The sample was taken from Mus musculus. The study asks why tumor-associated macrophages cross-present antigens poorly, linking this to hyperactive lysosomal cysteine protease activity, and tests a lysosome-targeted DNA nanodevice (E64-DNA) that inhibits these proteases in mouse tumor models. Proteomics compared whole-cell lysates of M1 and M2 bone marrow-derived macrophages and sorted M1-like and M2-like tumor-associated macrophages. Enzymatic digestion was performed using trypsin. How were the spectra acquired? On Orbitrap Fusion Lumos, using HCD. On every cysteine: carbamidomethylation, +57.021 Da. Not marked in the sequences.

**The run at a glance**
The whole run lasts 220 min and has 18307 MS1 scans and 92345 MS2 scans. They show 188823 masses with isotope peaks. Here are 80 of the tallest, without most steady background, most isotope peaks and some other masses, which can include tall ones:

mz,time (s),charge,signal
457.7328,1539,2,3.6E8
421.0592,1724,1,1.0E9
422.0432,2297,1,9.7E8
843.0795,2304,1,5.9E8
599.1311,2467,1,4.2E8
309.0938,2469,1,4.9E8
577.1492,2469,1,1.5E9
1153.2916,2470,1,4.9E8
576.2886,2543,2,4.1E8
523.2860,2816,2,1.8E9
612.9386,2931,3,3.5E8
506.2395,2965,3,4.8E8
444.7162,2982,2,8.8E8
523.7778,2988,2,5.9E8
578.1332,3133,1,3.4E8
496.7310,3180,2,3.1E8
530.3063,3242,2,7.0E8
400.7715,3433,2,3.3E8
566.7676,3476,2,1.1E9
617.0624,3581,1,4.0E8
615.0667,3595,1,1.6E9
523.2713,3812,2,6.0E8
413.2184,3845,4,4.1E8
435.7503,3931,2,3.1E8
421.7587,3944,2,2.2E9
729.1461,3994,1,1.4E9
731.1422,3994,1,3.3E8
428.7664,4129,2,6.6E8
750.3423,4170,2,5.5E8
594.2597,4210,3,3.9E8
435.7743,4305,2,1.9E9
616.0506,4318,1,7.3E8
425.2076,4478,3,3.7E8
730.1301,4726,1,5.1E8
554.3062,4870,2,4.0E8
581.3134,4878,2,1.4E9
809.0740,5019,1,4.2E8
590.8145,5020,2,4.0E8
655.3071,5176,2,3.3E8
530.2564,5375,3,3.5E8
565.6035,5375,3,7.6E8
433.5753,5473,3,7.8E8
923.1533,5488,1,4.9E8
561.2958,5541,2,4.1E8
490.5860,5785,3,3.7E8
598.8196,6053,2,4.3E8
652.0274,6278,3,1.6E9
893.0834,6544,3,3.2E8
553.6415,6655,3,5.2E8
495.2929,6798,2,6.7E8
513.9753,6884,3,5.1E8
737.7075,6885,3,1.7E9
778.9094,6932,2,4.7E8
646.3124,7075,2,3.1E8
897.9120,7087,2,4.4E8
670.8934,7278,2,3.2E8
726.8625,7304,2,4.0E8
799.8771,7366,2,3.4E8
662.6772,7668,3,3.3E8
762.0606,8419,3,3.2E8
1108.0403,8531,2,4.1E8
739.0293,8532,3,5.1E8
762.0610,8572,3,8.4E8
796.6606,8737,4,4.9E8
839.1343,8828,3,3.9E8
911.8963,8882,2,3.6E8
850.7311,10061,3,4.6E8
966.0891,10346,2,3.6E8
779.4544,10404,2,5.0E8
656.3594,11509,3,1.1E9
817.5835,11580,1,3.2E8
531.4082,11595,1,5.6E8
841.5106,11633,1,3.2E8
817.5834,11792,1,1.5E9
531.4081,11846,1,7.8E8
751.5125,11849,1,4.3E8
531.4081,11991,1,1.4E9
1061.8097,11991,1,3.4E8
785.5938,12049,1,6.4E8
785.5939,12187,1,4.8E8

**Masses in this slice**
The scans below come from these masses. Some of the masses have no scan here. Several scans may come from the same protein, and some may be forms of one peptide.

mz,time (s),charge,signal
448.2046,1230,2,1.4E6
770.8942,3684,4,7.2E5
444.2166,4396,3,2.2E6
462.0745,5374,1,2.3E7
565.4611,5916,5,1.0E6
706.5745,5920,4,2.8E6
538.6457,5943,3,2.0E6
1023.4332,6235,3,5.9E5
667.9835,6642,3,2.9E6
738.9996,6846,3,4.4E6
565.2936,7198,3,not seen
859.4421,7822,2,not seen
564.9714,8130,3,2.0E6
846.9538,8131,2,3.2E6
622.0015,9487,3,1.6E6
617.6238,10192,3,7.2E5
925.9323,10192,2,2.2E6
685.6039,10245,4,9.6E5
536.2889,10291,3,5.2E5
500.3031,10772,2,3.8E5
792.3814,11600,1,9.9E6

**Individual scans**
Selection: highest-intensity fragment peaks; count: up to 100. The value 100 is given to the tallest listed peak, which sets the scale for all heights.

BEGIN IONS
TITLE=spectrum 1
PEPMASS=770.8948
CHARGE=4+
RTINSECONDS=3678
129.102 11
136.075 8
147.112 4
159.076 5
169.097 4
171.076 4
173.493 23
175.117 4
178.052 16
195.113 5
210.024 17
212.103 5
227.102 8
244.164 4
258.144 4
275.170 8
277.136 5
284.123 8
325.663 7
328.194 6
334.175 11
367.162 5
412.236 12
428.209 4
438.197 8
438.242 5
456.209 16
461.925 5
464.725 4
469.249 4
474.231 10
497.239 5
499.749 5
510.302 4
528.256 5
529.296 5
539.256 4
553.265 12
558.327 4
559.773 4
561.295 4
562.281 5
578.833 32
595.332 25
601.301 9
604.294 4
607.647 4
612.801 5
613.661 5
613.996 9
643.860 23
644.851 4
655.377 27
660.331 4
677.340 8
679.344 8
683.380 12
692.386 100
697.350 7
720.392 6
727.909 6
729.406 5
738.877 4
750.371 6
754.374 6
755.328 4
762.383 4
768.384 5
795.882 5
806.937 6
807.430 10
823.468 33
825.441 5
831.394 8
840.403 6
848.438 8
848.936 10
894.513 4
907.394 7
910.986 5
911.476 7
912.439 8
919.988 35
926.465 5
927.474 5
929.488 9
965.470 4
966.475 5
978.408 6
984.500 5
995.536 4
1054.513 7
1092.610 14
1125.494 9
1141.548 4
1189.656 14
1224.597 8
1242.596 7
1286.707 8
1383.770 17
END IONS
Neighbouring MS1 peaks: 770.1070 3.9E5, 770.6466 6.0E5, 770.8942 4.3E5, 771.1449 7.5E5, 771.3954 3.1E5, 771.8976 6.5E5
Peak assignments: 147.11 [y1], 558.33 [y5], 655.38 [y6], 328.19 [y6 2+], 823.47 [y8], 412.24 [y8 2+], 894.51 [y9], 995.54 [y10], 1092.61 [y11], 1189.66 [y12], 595.33 [y12 2+], 1286.71 [y13], 643.86 [y13 2+], 1383.77 [y14], 692.39 [y14 2+], 461.93 [y14 3+], 727.91 [y15 2+], 806.94 [y17 2+], 919.99 [y19 2+], 613.66 [y19 3+], 984.50 [y32 3+], 697.35 [b7], 768.38 [b8], 926.47 [b10], 1054.51 [b12], 1141.55 [b13], 1242.60 [b14], 129.10 [y1-H2O], 258.14 [y2-H2O], 683.38 [y14-H2O 2+], 910.99 [y19-H2O 2+], 911.48 [y19-NH3 2+], 679.34 [b7-H2O], 750.37 [b8-H2O], 965.47 [b11-H2O], 562.28 [b13-H2O 2+], 1224.60 [b14-H2O], 612.80 [b14-H2O 2+], 840.40 [b19-H2O 2+], 159.08 [internal-GT], 169.10 [internal-AP], 195.11 [internal-PP], 227.10 [internal-PE], 284.12 [internal-PEG], 456.21 [internal-PEGTA], 553.27 [internal-PEGTAP], 614.00 [y19 3+ isotope], 927.47 [b10 isotope], 966.48 [b11-H2O isotope]
Candidate: EEGKGPVAGTGASTPEGTAPPPPTAPAPPKGEK [99%]
Source protein: Nonsense-mediated mRNA decay factor SMG9 (Smg9, Q9DB90)

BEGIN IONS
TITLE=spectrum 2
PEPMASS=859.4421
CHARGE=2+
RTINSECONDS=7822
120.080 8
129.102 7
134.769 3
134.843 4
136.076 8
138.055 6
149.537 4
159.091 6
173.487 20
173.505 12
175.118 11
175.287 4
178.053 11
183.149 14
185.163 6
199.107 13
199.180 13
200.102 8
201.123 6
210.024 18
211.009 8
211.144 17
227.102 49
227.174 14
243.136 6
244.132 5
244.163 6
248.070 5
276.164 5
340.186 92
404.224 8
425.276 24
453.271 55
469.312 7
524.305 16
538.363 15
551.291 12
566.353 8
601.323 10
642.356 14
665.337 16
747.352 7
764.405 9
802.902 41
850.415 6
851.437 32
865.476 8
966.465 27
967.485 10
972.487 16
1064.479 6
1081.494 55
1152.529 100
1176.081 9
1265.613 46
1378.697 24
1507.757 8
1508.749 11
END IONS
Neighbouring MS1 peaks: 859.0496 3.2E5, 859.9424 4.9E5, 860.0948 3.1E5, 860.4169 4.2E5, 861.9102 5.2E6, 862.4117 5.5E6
Peak assignments: 175.12 [y1], 276.16 [y2], 404.22 [y3], 551.29 [y4], 665.34 [y5], 764.41 [y6], 851.44 [y7], 966.47 [y8], 1081.49 [y9], 1152.53 [y10], 1265.61 [y11], 1378.70 [y12], 802.90 [y14 2+], 211.14 [b2], 340.19 [b3], 453.27 [b4], 566.35 [b5], 183.15 [a2], 425.28 [a4], 538.36 [a5], 199.11 [internal-PE-CO], 199.18 [internal-LL-CO], 227.10 [internal-PE], 227.17 [internal-LL], 243.14 [internal-EL], 524.31 [internal-PELLA], 120.08 [Imm-F]
Candidate: IPELLADDSVNFQTR [99%]
Source protein: R86 (Serpinb9b, Q9DAV6)

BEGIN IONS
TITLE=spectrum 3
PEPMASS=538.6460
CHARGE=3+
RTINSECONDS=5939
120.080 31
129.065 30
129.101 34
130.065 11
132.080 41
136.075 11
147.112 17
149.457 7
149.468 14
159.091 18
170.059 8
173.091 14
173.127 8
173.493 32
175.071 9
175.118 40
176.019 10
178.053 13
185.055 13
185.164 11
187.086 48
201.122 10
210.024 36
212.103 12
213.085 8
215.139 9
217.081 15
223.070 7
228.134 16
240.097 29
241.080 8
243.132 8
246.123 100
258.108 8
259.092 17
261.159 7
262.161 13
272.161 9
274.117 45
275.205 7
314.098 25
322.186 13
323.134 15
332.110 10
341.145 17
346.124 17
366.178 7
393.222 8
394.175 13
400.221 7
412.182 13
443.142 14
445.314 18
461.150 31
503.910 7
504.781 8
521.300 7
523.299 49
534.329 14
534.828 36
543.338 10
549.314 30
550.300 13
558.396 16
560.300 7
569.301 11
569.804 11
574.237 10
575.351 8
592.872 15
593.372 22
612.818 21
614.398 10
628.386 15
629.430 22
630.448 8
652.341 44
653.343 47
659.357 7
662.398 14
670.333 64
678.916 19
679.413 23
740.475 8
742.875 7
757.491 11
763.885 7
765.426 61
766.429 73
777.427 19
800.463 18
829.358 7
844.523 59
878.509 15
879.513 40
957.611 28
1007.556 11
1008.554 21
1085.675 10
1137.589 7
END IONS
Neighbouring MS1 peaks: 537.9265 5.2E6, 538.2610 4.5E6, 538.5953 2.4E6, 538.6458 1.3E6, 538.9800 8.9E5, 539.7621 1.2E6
Peak assignments: 147.11 [y1], 275.21 [y2], 445.31 [y4], 558.40 [y5], 629.43 [y6], 757.49 [y7], 844.52 [y8], 957.61 [y9], 1085.68 [y10], 543.34 [y10 2+], 592.87 [y11 2+], 628.39 [y12 2+], 678.92 [y13 2+], 258.11 [b2], 129.10 [y1-H2O], 740.48 [y7-NH3], 534.33 [y10-H2O 2+], 534.83 [y10-NH3 2+], 240.10 [b2-H2O], 241.08 [b2-NH3], 341.15 [b3-H2O], 412.18 [b4-H2O], 679.41 [y13 2+ isotope]
Candidate: EQTAVQISQALGLKK [99%]
Source protein: R86 (Serpinb9b, Q9DAV6)
Likely interfering peptide: SWDSEEILEGYKR (3+), giving 175.12 [y1], 274.12 [b2], 523.30 [y4], 652.34 [y5], 765.43 [y6], 878.51 [y7], 1007.56 [y8]

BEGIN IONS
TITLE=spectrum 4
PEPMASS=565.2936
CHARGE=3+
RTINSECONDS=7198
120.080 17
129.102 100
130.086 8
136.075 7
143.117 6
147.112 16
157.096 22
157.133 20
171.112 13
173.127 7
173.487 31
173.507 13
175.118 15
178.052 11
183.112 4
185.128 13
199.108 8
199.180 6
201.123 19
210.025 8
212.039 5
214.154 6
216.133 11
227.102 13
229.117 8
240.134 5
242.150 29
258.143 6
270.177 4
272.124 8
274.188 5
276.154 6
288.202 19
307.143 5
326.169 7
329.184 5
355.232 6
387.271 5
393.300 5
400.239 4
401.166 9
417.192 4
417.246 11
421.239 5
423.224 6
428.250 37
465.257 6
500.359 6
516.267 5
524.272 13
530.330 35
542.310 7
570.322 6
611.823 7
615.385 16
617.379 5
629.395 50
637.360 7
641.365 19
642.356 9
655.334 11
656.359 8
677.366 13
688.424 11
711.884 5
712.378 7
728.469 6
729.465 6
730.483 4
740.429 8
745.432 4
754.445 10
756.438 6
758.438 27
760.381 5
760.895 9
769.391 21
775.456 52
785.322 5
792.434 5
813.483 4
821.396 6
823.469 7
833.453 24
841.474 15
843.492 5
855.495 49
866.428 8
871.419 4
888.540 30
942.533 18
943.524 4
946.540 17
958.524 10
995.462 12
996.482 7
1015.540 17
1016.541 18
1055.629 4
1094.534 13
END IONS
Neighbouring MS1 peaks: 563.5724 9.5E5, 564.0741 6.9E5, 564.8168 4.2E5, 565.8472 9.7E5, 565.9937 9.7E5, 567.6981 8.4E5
Peak assignments: 147.11 [y1], 276.15 [y2], 423.22 [y3], 524.27 [y4], 637.36 [y5], 866.43 [y7], 995.46 [y8], 1094.53 [y9], 611.82 [y10 2+], 655.33 [y11 2+], 711.88 [y12 2+], 769.39 [y13 2+], 157.10 [b2], 272.12 [b3], 130.09 [y1-NH3], 258.14 [y2-H2O], 760.38 [y13-H2O 2+], 129.10 [a2], 120.08 [Imm-F]
Candidate: GVDLSKVENDLTFEK [99%]
Source protein: R86 (Serpinb9b, Q9DAV6)
Likely interfering peptide: AKLEQALSPEVLELR (3+), giving 175.12 [y1], 288.20 [y2], 417.25 [y3], 530.33 [y4], 570.32 [b5], 629.40 [y5], 641.37 [b6], 754.45 [b7], 758.44 [y6], 841.47 [b8], 855.50 [y7]

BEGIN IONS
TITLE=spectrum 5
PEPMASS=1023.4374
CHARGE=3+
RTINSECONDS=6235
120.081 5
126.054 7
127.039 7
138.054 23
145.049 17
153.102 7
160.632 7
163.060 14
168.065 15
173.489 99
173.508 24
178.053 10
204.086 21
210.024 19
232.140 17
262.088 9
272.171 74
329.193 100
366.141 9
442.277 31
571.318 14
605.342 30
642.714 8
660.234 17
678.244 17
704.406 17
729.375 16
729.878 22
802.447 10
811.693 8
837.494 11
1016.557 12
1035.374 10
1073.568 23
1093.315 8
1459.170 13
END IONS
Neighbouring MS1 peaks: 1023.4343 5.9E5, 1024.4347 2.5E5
Peak assignments: 232.14 [y2], 329.19 [y3], 442.28 [y4], 605.34 [y5], 704.41 [y6], 1016.56 [y9], 1073.57 [y10], 729.38 [y14 2+], 262.09 [b2], 678.24 [b6], 1035.37 [b9], 660.23 [b6-H2O], 729.88 [y14 2+ isotope]
Candidate: TCETGEPMEAETCDPGTEGPSQVYLPGR [90%]
Source protein: Glutamate-rich WD repeat-containing protein 1 (Grwd1, Q810D6)

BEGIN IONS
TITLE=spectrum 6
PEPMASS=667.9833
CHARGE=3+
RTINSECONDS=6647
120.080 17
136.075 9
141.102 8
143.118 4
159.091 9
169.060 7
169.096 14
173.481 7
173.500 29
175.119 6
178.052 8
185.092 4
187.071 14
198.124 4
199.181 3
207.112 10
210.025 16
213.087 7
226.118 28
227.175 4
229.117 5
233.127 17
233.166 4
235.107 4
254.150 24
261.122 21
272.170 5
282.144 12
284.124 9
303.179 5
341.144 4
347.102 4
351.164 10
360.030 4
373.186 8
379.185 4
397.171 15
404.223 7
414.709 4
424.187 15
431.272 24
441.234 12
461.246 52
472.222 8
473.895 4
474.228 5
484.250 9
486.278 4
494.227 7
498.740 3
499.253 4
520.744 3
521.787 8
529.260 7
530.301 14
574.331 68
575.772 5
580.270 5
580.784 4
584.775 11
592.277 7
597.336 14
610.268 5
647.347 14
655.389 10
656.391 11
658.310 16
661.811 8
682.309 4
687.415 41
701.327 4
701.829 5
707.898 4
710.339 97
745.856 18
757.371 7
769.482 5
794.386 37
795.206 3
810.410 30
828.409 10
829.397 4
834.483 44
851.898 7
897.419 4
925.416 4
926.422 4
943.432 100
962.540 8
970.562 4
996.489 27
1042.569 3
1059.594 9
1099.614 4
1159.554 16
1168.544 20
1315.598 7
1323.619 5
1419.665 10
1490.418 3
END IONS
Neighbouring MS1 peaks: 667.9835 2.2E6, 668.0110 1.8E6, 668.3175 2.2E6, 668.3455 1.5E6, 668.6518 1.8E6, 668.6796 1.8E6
Peak assignments: 431.27 [y3], 647.35 [y5], 810.41 [y6], 996.49 [y7], 1159.55 [y8], 661.81 [y9 2+], 1419.67 [y10], 710.34 [y10 2+], 745.86 [y11 2+], 794.39 [y12 2+], 851.90 [y13 2+], 187.07 [b2], 701.33 [y10-H2O 2+], 701.83 [y10-NH3 2+], 169.06 [b2-H2O], 282.14 [b3-H2O], 397.17 [b4-H2O], 494.23 [b5-H2O], 284.12 [internal-DPA], 424.19 [internal-PYY], 592.28 [internal-PAPYY], 610.27 [internal-PYYW], 136.08 [Imm-Y], 159.09 [Imm-W]
Candidate: EGIDPAPYYWYTDQRK [99%]
Source protein: Asparagine--tRNA ligase, cytoplasmic (Nars1, Q8BP47)
Likely interfering peptide: RPTEICADPQFIIGGATR (3+), giving 175.12 [y1], 404.22 [y4], 461.25 [y5], 484.25 [b4], 574.33 [y6], 597.34 [b5], 687.42 [y7], 828.41 [b7], 834.48 [y8], 943.43 [b8], 962.54 [y9], 1059.59 [y10], 1168.54 [b10]

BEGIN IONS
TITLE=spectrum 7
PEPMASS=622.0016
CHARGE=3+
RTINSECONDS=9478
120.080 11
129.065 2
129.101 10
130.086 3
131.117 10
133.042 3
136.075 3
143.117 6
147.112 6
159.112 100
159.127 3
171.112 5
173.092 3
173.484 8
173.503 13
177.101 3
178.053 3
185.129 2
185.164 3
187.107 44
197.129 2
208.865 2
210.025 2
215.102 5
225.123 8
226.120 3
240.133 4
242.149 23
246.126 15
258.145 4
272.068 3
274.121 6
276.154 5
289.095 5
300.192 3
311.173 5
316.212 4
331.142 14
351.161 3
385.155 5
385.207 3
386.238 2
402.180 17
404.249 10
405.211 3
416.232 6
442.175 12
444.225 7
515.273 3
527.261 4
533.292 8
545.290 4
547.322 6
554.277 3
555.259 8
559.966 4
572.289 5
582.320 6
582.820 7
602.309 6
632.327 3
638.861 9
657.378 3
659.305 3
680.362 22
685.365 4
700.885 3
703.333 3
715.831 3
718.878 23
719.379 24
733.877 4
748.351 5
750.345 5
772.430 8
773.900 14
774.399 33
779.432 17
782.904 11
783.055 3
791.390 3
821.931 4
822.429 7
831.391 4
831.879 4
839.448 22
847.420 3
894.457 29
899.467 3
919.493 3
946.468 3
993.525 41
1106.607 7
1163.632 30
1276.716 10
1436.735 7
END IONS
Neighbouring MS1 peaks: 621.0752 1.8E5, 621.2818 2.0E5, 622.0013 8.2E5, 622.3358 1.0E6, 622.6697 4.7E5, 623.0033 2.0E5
Peak assignments: 147.11 [y1], 276.15 [y2], 404.25 [y3], 533.29 [y4], 680.36 [y5], 779.43 [y6], 894.46 [y7], 993.53 [y8], 1106.61 [y9], 1163.63 [y10], 582.32 [y10 2+], 1276.72 [y11], 638.86 [y11 2+], 1436.74 [y12], 718.88 [y12 2+], 782.90 [y13 2+], 839.45 [y14 2+], 559.97 [y14 3+], 187.11 [b2], 300.19 [b3], 129.10 [y1-H2O], 130.09 [y1-NH3], 258.15 [y2-H2O], 386.24 [y3-H2O], 545.29 [y9-NH3 2+], 773.90 [y13-H2O 2+], 774.40 [y13-NH3 2+], 159.11 [a2], 143.12 [internal-LG-CO], 171.11 [internal-LG], 215.10 [internal-VD], 242.15 [internal-LQ], 246.13 [internal-CL-CO], 274.12 [internal-CL], 289.10 [internal-QC], 331.14 [internal-CLG], 385.21 [internal-GIVD], 402.18 [internal-LQC], 405.21 [internal-FEK], 444.23 [internal-CLGI], 120.08 [Imm-F], 133.04 [Imm-C(cam)], 582.82 [y10 2+ isotope], 719.38 [y12 2+ isotope]
Candidate: SVLQCLGIVDVFEKEK [99%]
Source protein: R86 (Serpinb9b, Q9DAV6)

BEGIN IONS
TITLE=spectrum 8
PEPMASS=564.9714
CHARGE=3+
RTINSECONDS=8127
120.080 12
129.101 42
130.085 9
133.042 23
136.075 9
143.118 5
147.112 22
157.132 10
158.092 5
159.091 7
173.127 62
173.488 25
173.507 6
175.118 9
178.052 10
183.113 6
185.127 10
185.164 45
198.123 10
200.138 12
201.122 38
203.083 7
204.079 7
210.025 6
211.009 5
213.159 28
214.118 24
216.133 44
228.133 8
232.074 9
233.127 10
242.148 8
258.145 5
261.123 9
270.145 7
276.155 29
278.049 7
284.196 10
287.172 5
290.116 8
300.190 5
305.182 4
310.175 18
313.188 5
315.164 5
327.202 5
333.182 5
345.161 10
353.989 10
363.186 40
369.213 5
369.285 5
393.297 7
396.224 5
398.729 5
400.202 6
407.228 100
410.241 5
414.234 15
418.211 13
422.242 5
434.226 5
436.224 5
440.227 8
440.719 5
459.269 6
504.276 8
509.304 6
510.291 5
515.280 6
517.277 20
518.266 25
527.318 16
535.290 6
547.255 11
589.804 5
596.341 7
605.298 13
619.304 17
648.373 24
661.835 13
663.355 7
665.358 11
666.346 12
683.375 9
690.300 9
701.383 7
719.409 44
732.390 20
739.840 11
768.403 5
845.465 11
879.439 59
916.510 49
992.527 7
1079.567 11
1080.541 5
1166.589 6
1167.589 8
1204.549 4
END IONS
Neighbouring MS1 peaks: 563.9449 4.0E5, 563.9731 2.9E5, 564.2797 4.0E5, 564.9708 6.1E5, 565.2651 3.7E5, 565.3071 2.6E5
Peak assignments: 147.11 [y1], 310.18 [y2], 407.23 [y3], 535.29 [y4], 648.37 [y5], 719.41 [y6], 879.44 [y7], 440.23 [y7 2+], 992.53 [y8], 1079.57 [y9], 1166.59 [y10], 201.12 [b2], 300.19 [b3], 414.23 [b4], 527.32 [b5], 701.38 [b7], 129.10 [y1-H2O], 130.09 [y1-NH3], 517.28 [y4-H2O], 518.27 [y4-NH3], 183.11 [b2-H2O], 396.22 [b4-H2O], 509.30 [b5-H2O], 510.29 [b5-NH3], 596.34 [b6-H2O], 683.38 [b7-H2O], 173.13 [a2], 313.19 [internal-VVN], 315.16 [internal-NIS], 327.20 [internal-VNI], 345.16 [internal-LCA], 410.24 [internal-ALQP], 133.04 [Imm-C(cam)], 136.08 [Imm-Y], 1167.59 [y10 isotope]
Candidate: TVVNISSLCALQPYK [99%]
Source protein: Sepiapterin reductase (Spr, Q64105)
Likely interfering peptide: LVALLDTLDR (2+), giving 175.12 [y1], 213.16 [b2], 284.20 [b3], 504.28 [y4], 619.30 [y5], 732.39 [y6], 916.51 [y8]

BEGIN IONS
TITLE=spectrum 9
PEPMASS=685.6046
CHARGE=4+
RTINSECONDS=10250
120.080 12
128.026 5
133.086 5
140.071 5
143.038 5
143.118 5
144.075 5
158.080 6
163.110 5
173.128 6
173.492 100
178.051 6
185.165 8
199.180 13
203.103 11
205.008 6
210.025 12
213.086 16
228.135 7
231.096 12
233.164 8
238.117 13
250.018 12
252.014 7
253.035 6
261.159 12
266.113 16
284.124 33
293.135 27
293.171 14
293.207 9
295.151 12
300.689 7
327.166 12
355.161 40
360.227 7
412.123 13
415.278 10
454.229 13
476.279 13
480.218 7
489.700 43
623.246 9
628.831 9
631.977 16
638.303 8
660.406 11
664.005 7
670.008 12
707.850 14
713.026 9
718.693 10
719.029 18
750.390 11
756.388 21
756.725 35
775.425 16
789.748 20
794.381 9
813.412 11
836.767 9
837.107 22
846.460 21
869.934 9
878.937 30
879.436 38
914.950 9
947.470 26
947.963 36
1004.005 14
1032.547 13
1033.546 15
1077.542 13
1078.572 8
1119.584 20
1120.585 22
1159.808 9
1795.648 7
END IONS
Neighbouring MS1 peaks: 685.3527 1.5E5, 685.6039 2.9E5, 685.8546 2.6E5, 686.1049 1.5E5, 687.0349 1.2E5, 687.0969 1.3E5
Peak assignments: none made
Candidate: not identified
Several fragments fit a peptide of similar m/z: ETAAVIFLHGLGDTGHSWADALSTIR (4+), giving 231.10 [b2], 476.28 [y4], 660.41 [y6], 775.43 [y7], 1032.55 [y9], 1119.58 [y10]

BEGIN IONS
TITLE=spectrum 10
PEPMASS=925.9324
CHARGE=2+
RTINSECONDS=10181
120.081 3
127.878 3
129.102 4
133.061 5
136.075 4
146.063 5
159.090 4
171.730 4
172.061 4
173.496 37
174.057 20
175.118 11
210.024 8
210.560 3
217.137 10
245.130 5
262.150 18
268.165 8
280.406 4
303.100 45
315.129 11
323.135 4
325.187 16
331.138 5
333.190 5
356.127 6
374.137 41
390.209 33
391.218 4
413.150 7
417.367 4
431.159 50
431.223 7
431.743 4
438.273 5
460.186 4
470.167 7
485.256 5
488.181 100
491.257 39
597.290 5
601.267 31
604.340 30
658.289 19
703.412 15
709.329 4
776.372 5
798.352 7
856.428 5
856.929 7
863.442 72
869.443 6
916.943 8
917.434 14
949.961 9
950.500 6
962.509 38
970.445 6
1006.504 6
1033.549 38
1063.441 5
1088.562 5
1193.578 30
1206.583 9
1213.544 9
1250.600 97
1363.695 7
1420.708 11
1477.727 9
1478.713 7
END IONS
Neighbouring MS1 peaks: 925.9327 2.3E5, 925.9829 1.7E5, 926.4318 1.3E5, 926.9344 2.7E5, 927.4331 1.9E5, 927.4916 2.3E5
Peak assignments: 175.12 [y1], 262.15 [y2], 333.19 [y3], 390.21 [y4], 491.26 [y5], 604.34 [y6], 703.41 [y7], 863.44 [y8], 962.51 [y9], 1033.55 [y10], 1193.58 [y11], 597.29 [y11 2+], 1250.60 [y12], 1363.70 [y13], 1420.71 [y14], 1477.73 [y15], 174.06 [b1], 303.10 [b2], 374.14 [b3], 431.16 [b4], 488.18 [b5], 601.27 [b6], 658.29 [b7], 356.13 [b3-H2O], 413.15 [b4-H2O], 470.17 [b5-H2O], 146.06 [a1], 460.19 [a5], 315.13 [internal-EAGG]
Candidate: [Acetyl]-MEAGGLGCAVCVLTGASR [99%]
Source protein: a variant or close relative of Sepiapterin reductase (Spr, Q64105)

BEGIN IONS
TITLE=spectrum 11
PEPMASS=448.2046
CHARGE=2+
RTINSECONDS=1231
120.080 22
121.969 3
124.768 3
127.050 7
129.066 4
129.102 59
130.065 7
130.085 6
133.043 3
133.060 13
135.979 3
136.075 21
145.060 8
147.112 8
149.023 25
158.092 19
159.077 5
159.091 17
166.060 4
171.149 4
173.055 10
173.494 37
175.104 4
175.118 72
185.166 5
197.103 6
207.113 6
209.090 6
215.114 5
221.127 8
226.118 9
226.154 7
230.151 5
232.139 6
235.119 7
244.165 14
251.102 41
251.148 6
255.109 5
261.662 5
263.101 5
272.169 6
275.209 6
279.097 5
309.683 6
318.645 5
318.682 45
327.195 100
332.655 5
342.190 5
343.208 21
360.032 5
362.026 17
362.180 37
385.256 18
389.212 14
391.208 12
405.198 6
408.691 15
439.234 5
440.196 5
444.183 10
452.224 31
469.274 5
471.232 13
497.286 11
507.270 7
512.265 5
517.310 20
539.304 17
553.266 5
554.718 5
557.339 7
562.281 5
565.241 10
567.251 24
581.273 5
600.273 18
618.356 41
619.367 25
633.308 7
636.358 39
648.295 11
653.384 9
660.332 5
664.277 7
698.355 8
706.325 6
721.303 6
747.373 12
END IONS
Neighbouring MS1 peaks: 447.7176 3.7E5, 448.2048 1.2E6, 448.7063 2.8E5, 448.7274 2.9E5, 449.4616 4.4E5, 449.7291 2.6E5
Peak assignments: 175.12 [y1], 232.14 [y2], 452.22 [y4], 567.25 [y5], 362.18 [y6 2+], 173.06 [b2], 444.18 [b4], 251.10 [b5 2+], 664.28 [b6], 158.09 [y1-NH3], 215.11 [y2-NH3], 706.33 [y6-NH3], 145.06 [a2], 136.08 [Imm-Y]
Candidate: GDRDGYGR [99%]
Source protein: RNA binding motif protein, X-linked-like-1 (Rbmxl1, Q91VM5)

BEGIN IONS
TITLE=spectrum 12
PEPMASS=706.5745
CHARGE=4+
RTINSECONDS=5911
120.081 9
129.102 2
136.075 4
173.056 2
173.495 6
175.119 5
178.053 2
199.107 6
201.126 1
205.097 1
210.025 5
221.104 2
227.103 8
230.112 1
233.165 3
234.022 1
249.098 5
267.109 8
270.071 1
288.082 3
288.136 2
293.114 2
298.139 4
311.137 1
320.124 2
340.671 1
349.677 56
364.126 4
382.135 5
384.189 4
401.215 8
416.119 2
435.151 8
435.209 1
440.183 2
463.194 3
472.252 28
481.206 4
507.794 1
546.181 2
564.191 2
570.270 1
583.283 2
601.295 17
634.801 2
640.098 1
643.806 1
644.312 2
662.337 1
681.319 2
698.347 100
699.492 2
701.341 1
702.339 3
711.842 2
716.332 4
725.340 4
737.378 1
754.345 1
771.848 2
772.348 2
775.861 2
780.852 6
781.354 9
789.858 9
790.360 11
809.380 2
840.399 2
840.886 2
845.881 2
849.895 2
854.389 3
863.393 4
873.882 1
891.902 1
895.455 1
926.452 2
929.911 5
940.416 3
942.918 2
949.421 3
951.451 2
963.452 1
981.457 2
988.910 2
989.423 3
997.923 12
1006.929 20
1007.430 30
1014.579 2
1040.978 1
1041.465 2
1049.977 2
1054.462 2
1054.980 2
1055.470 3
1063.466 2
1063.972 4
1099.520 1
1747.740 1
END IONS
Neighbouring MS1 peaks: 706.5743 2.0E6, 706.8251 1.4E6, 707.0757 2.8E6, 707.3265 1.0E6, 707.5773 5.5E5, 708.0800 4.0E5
Peak assignments: 175.12 [y1], 401.22 [y3], 472.25 [y4], 601.30 [y5], 698.35 [y6], 349.68 [y6 2+], 926.45 [y8], 267.11 [b2], 382.14 [b3], 481.21 [b4], 981.46 [b8], 570.27 [b10 2+], 643.81 [b11 2+], 725.34 [b12 2+], 789.86 [b13 2+], 863.39 [b14 2+], 891.90 [b15 2+], 949.42 [b16 2+], 1006.93 [b17 2+], 1063.47 [b18 2+], 384.19 [y3-NH3], 583.28 [y5-H2O], 681.32 [y6-NH3], 340.67 [y6-H2O 2+], 249.10 [b2-H2O], 364.13 [b3-H2O], 463.19 [b4-H2O], 963.45 [b8-H2O], 634.80 [b11-H2O 2+], 716.33 [b12-H2O 2+], 780.85 [b13-H2O 2+], 854.39 [b14-H2O 2+], 940.42 [b16-H2O 2+], 997.92 [b17-H2O 2+], 1054.46 [b18-H2O 2+], 173.06 [internal-DG], 199.11 [internal-PE-CO], 205.10 [internal-FG], 227.10 [internal-PE], 288.08 [internal-GDD], 293.11 [internal-YE], 298.14 [internal-PEA], 311.14 [internal-FY], 320.12 [internal-FGD], 435.15 [internal-FGDD], 440.18 [internal-FYE], 120.08 [Imm-F], 136.08 [Imm-Y], 644.31 [b11 2+ isotope], 781.35 [b13-H2O 2+ isotope], 790.36 [b13 2+ isotope], 1007.43 [b17 2+ isotope], 1063.97 [b18 2+ isotope]
Candidate: EHDVKKEDGTFYEFGDDIPEAPER [99%]
Source protein: Asparagine--tRNA ligase, cytoplasmic (Nars1, Q8BP47)

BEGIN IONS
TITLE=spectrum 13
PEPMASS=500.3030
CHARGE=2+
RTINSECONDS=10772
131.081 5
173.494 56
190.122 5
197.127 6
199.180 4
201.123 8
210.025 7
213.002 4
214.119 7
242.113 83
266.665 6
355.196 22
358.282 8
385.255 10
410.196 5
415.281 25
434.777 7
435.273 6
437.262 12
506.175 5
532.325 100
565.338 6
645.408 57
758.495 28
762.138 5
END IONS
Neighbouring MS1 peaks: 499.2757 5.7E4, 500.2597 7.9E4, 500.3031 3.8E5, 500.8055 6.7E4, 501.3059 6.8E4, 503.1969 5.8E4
Peak assignments: 385.26 [y3], 532.33 [y4], 266.67 [y4 2+], 645.41 [y5], 758.50 [y6], 242.11 [b3], 355.20 [b4], 214.12 [a3]
Candidate: SGPIIFLPR [45%] / SGIPIFLPR [30%]

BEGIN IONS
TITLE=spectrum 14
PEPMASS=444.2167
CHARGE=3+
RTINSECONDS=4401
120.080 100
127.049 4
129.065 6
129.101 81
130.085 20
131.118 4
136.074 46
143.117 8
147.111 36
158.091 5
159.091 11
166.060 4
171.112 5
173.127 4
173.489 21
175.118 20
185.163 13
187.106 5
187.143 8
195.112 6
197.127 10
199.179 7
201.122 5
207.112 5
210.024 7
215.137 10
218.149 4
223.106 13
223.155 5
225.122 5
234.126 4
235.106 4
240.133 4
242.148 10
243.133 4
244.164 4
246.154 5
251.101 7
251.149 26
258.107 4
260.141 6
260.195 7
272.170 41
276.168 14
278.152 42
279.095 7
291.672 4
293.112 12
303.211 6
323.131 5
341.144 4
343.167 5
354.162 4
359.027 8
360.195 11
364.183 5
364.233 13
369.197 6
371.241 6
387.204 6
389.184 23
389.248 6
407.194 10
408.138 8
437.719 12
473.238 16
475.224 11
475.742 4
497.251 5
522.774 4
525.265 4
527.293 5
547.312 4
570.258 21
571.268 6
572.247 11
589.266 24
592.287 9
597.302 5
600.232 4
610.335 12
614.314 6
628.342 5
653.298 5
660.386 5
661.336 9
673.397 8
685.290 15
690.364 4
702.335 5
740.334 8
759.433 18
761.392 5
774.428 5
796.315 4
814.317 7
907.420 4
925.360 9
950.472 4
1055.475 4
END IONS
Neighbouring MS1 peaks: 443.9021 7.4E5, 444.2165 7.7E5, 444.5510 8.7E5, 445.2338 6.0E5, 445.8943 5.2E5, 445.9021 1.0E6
Peak assignments: 147.11 [y1], 278.15 [y2], 407.19 [y3], 570.26 [y4], 685.29 [y5], 814.32 [y6], 1055.48 [y8], 592.29 [y9 2+], 276.17 [b2], 389.25 [b3], 761.39 [b6], 129.10 [y1-H2O], 130.09 [y1-NH3], 260.14 [y2-H2O], 389.18 [y3-H2O], 796.32 [y6-H2O], 925.36 [y7-NH3], 371.24 [b3-H2O], 628.34 [b5-H2O], 907.42 [b7-NH3], 408.14 [internal-EDY], 120.08 [Imm-F], 136.07 [Imm-Y]
Candidate: FKLQEDYEMK [99%]
Source protein: R86 (Serpinb9b, Q9DAV6)

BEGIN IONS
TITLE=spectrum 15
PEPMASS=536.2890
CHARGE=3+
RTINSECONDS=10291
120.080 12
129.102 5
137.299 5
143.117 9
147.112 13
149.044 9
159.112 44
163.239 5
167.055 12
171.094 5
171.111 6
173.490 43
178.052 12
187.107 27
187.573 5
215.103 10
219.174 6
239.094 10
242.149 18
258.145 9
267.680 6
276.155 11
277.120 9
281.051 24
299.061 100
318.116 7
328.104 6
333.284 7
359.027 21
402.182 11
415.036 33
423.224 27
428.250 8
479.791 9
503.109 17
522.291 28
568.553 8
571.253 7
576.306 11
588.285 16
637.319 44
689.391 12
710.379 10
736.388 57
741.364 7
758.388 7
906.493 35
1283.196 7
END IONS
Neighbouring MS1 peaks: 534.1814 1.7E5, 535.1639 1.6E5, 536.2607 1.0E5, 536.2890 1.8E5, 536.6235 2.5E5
Against scan 7, this peptide measures about 257.14 Da lighter. Recurring here: that scan's b2, y1 and y2. Shifted by that mass: that scan's y5 to 423.22 (y3 here), y6 to 522.29 (y4 here), y7 to 637.32 (y5 here), y8 to 736.39 (y6 here), y10 to 906.49 (y8 here).
Peak assignments: 147.11 [y1], 276.16 [y2], 423.22 [y3], 522.29 [y4], 637.32 [y5], 736.39 [y6], 906.49 [y8], 187.11 [b2], 428.25 [b4], 588.29 [b5], 758.39 [b7], 129.10 [y1-H2O], 258.15 [y2-H2O], 571.25 [b5-NH3], 741.36 [b7-NH3], 159.11 [a2], 215.10 [internal-VD], 242.15 [internal-LQ], 277.12 [internal-FE], 402.18 [internal-LQC], 120.08 [Imm-F]
Candidate: SVLQCLGIVDVFEK [99%]
Source protein: R86 (Serpinb9b, Q9DAV6)

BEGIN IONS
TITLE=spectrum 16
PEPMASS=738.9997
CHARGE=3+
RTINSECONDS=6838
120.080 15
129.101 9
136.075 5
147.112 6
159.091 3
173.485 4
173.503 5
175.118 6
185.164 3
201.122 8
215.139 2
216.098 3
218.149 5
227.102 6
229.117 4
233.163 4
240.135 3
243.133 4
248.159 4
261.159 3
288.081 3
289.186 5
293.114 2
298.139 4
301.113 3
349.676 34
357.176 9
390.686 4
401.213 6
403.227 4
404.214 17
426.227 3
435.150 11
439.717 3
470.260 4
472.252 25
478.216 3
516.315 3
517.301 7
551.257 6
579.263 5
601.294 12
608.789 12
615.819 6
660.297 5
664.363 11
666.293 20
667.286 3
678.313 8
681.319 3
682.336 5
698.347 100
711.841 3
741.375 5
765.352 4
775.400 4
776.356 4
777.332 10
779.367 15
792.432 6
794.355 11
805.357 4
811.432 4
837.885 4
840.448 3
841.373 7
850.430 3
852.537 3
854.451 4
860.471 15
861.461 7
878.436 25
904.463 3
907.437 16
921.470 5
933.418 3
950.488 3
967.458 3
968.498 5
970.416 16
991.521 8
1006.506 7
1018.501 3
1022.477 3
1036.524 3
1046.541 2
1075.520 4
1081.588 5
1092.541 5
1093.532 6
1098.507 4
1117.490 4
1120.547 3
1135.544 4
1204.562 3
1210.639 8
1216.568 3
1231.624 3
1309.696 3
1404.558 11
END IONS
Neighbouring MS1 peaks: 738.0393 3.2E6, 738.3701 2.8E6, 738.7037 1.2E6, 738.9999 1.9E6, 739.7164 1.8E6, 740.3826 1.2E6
Against scan 12, the neutral mass is about 608.29 Da lighter. Recurring here: scan 12's y1, y3, y4, y5, y6 and y6 2+.
Peak assignments: 175.12 [y1], 401.21 [y3], 472.25 [y4], 601.29 [y5], 698.35 [y6], 349.68 [y6 2+], 811.43 [y7], 1098.51 [y10], 678.31 [b6], 841.37 [b7], 970.42 [b8], 1117.49 [b9], 1404.56 [b12], 681.32 [y6-NH3], 240.14 [b2-H2O], 660.30 [b6-H2O], 288.08 [internal-GDD], 298.14 [internal-PEA], 435.15 [internal-FGDD], 120.08 [Imm-F], 136.08 [Imm-Y]
Candidate: KEDGTFYEFGDDIPEAPER [99%]
Source protein: Asparagine--tRNA ligase, cytoplasmic (Nars1, Q8BP47)
Likely interfering peptide: LGEHNIDVLEGNEQFINAAK (3+), giving 147.11 [y1], 218.15 [y2], 289.19 [y3], 403.23 [y4], 516.32 [y5], 551.26 [b5], 779.37 [b7], 878.44 [b8], 991.52 [b9]

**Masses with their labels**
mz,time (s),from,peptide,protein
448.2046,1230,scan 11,GDRDGYGR,Rbmxl1
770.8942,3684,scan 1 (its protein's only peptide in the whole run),EEGKGPVAGTGASTPEGTAPPPPTAPAPPKGEK,Smg9 (rests on one peptide)
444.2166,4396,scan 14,FKLQEDYEMK,Serpinb9b
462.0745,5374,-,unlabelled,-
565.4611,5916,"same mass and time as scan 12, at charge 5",EHDVKKEDGTFYEFGDDIPEAPER,Nars1
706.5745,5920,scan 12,EHDVKKEDGTFYEFGDDIPEAPER,Nars1
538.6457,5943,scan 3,EQTAVQISQALGLKK,Serpinb9b
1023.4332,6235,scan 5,TCETGEPMEAETCDPGTEGPSQVYLPGR,Grwd1
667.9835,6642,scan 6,EGIDPAPYYWYTDQRK,Nars1
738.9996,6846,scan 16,KEDGTFYEFGDDIPEAPER,Nars1
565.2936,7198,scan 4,GVDLSKVENDLTFEK,Serpinb9b
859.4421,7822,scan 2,IPELLADDSVNFQTR,Serpinb9b
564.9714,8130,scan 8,TVVNISSLCALQPYK,Spr
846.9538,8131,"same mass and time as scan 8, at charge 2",TVVNISSLCALQPYK,Spr
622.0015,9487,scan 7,SVLQCLGIVDVFEKEK,Serpinb9b
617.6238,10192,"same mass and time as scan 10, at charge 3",[Acetyl]-MEAGGLGCAVCVLTGASR,a variant or close relative of Spr
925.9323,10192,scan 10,[Acetyl]-MEAGGLGCAVCVLTGASR,a variant or close relative of Spr
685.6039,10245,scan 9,unlabelled,-
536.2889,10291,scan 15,SVLQCLGIVDVFEK,Serpinb9b
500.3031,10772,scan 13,SGPIIFLPR (only a guess),-
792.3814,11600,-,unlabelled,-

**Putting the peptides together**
- Scans 2, 3, 4, 7, 14 and 15: 6 peptides of R86 (Serpinb9b, Q9DAV6). These scans cover residues 48-62, 144-158, 236-250 and 272-297 of its 377 residues.
- Scans 6, 12 and 16: 3 peptides of Asparagine--tRNA ligase, cytoplasmic (Nars1, Q8BP47). These scans cover residues 413-436 and 503-518 of its 559 residues.
- Scans 8 and 10: 2 peptides of Sepiapterin reductase (Spr, Q64105) or of its close relatives.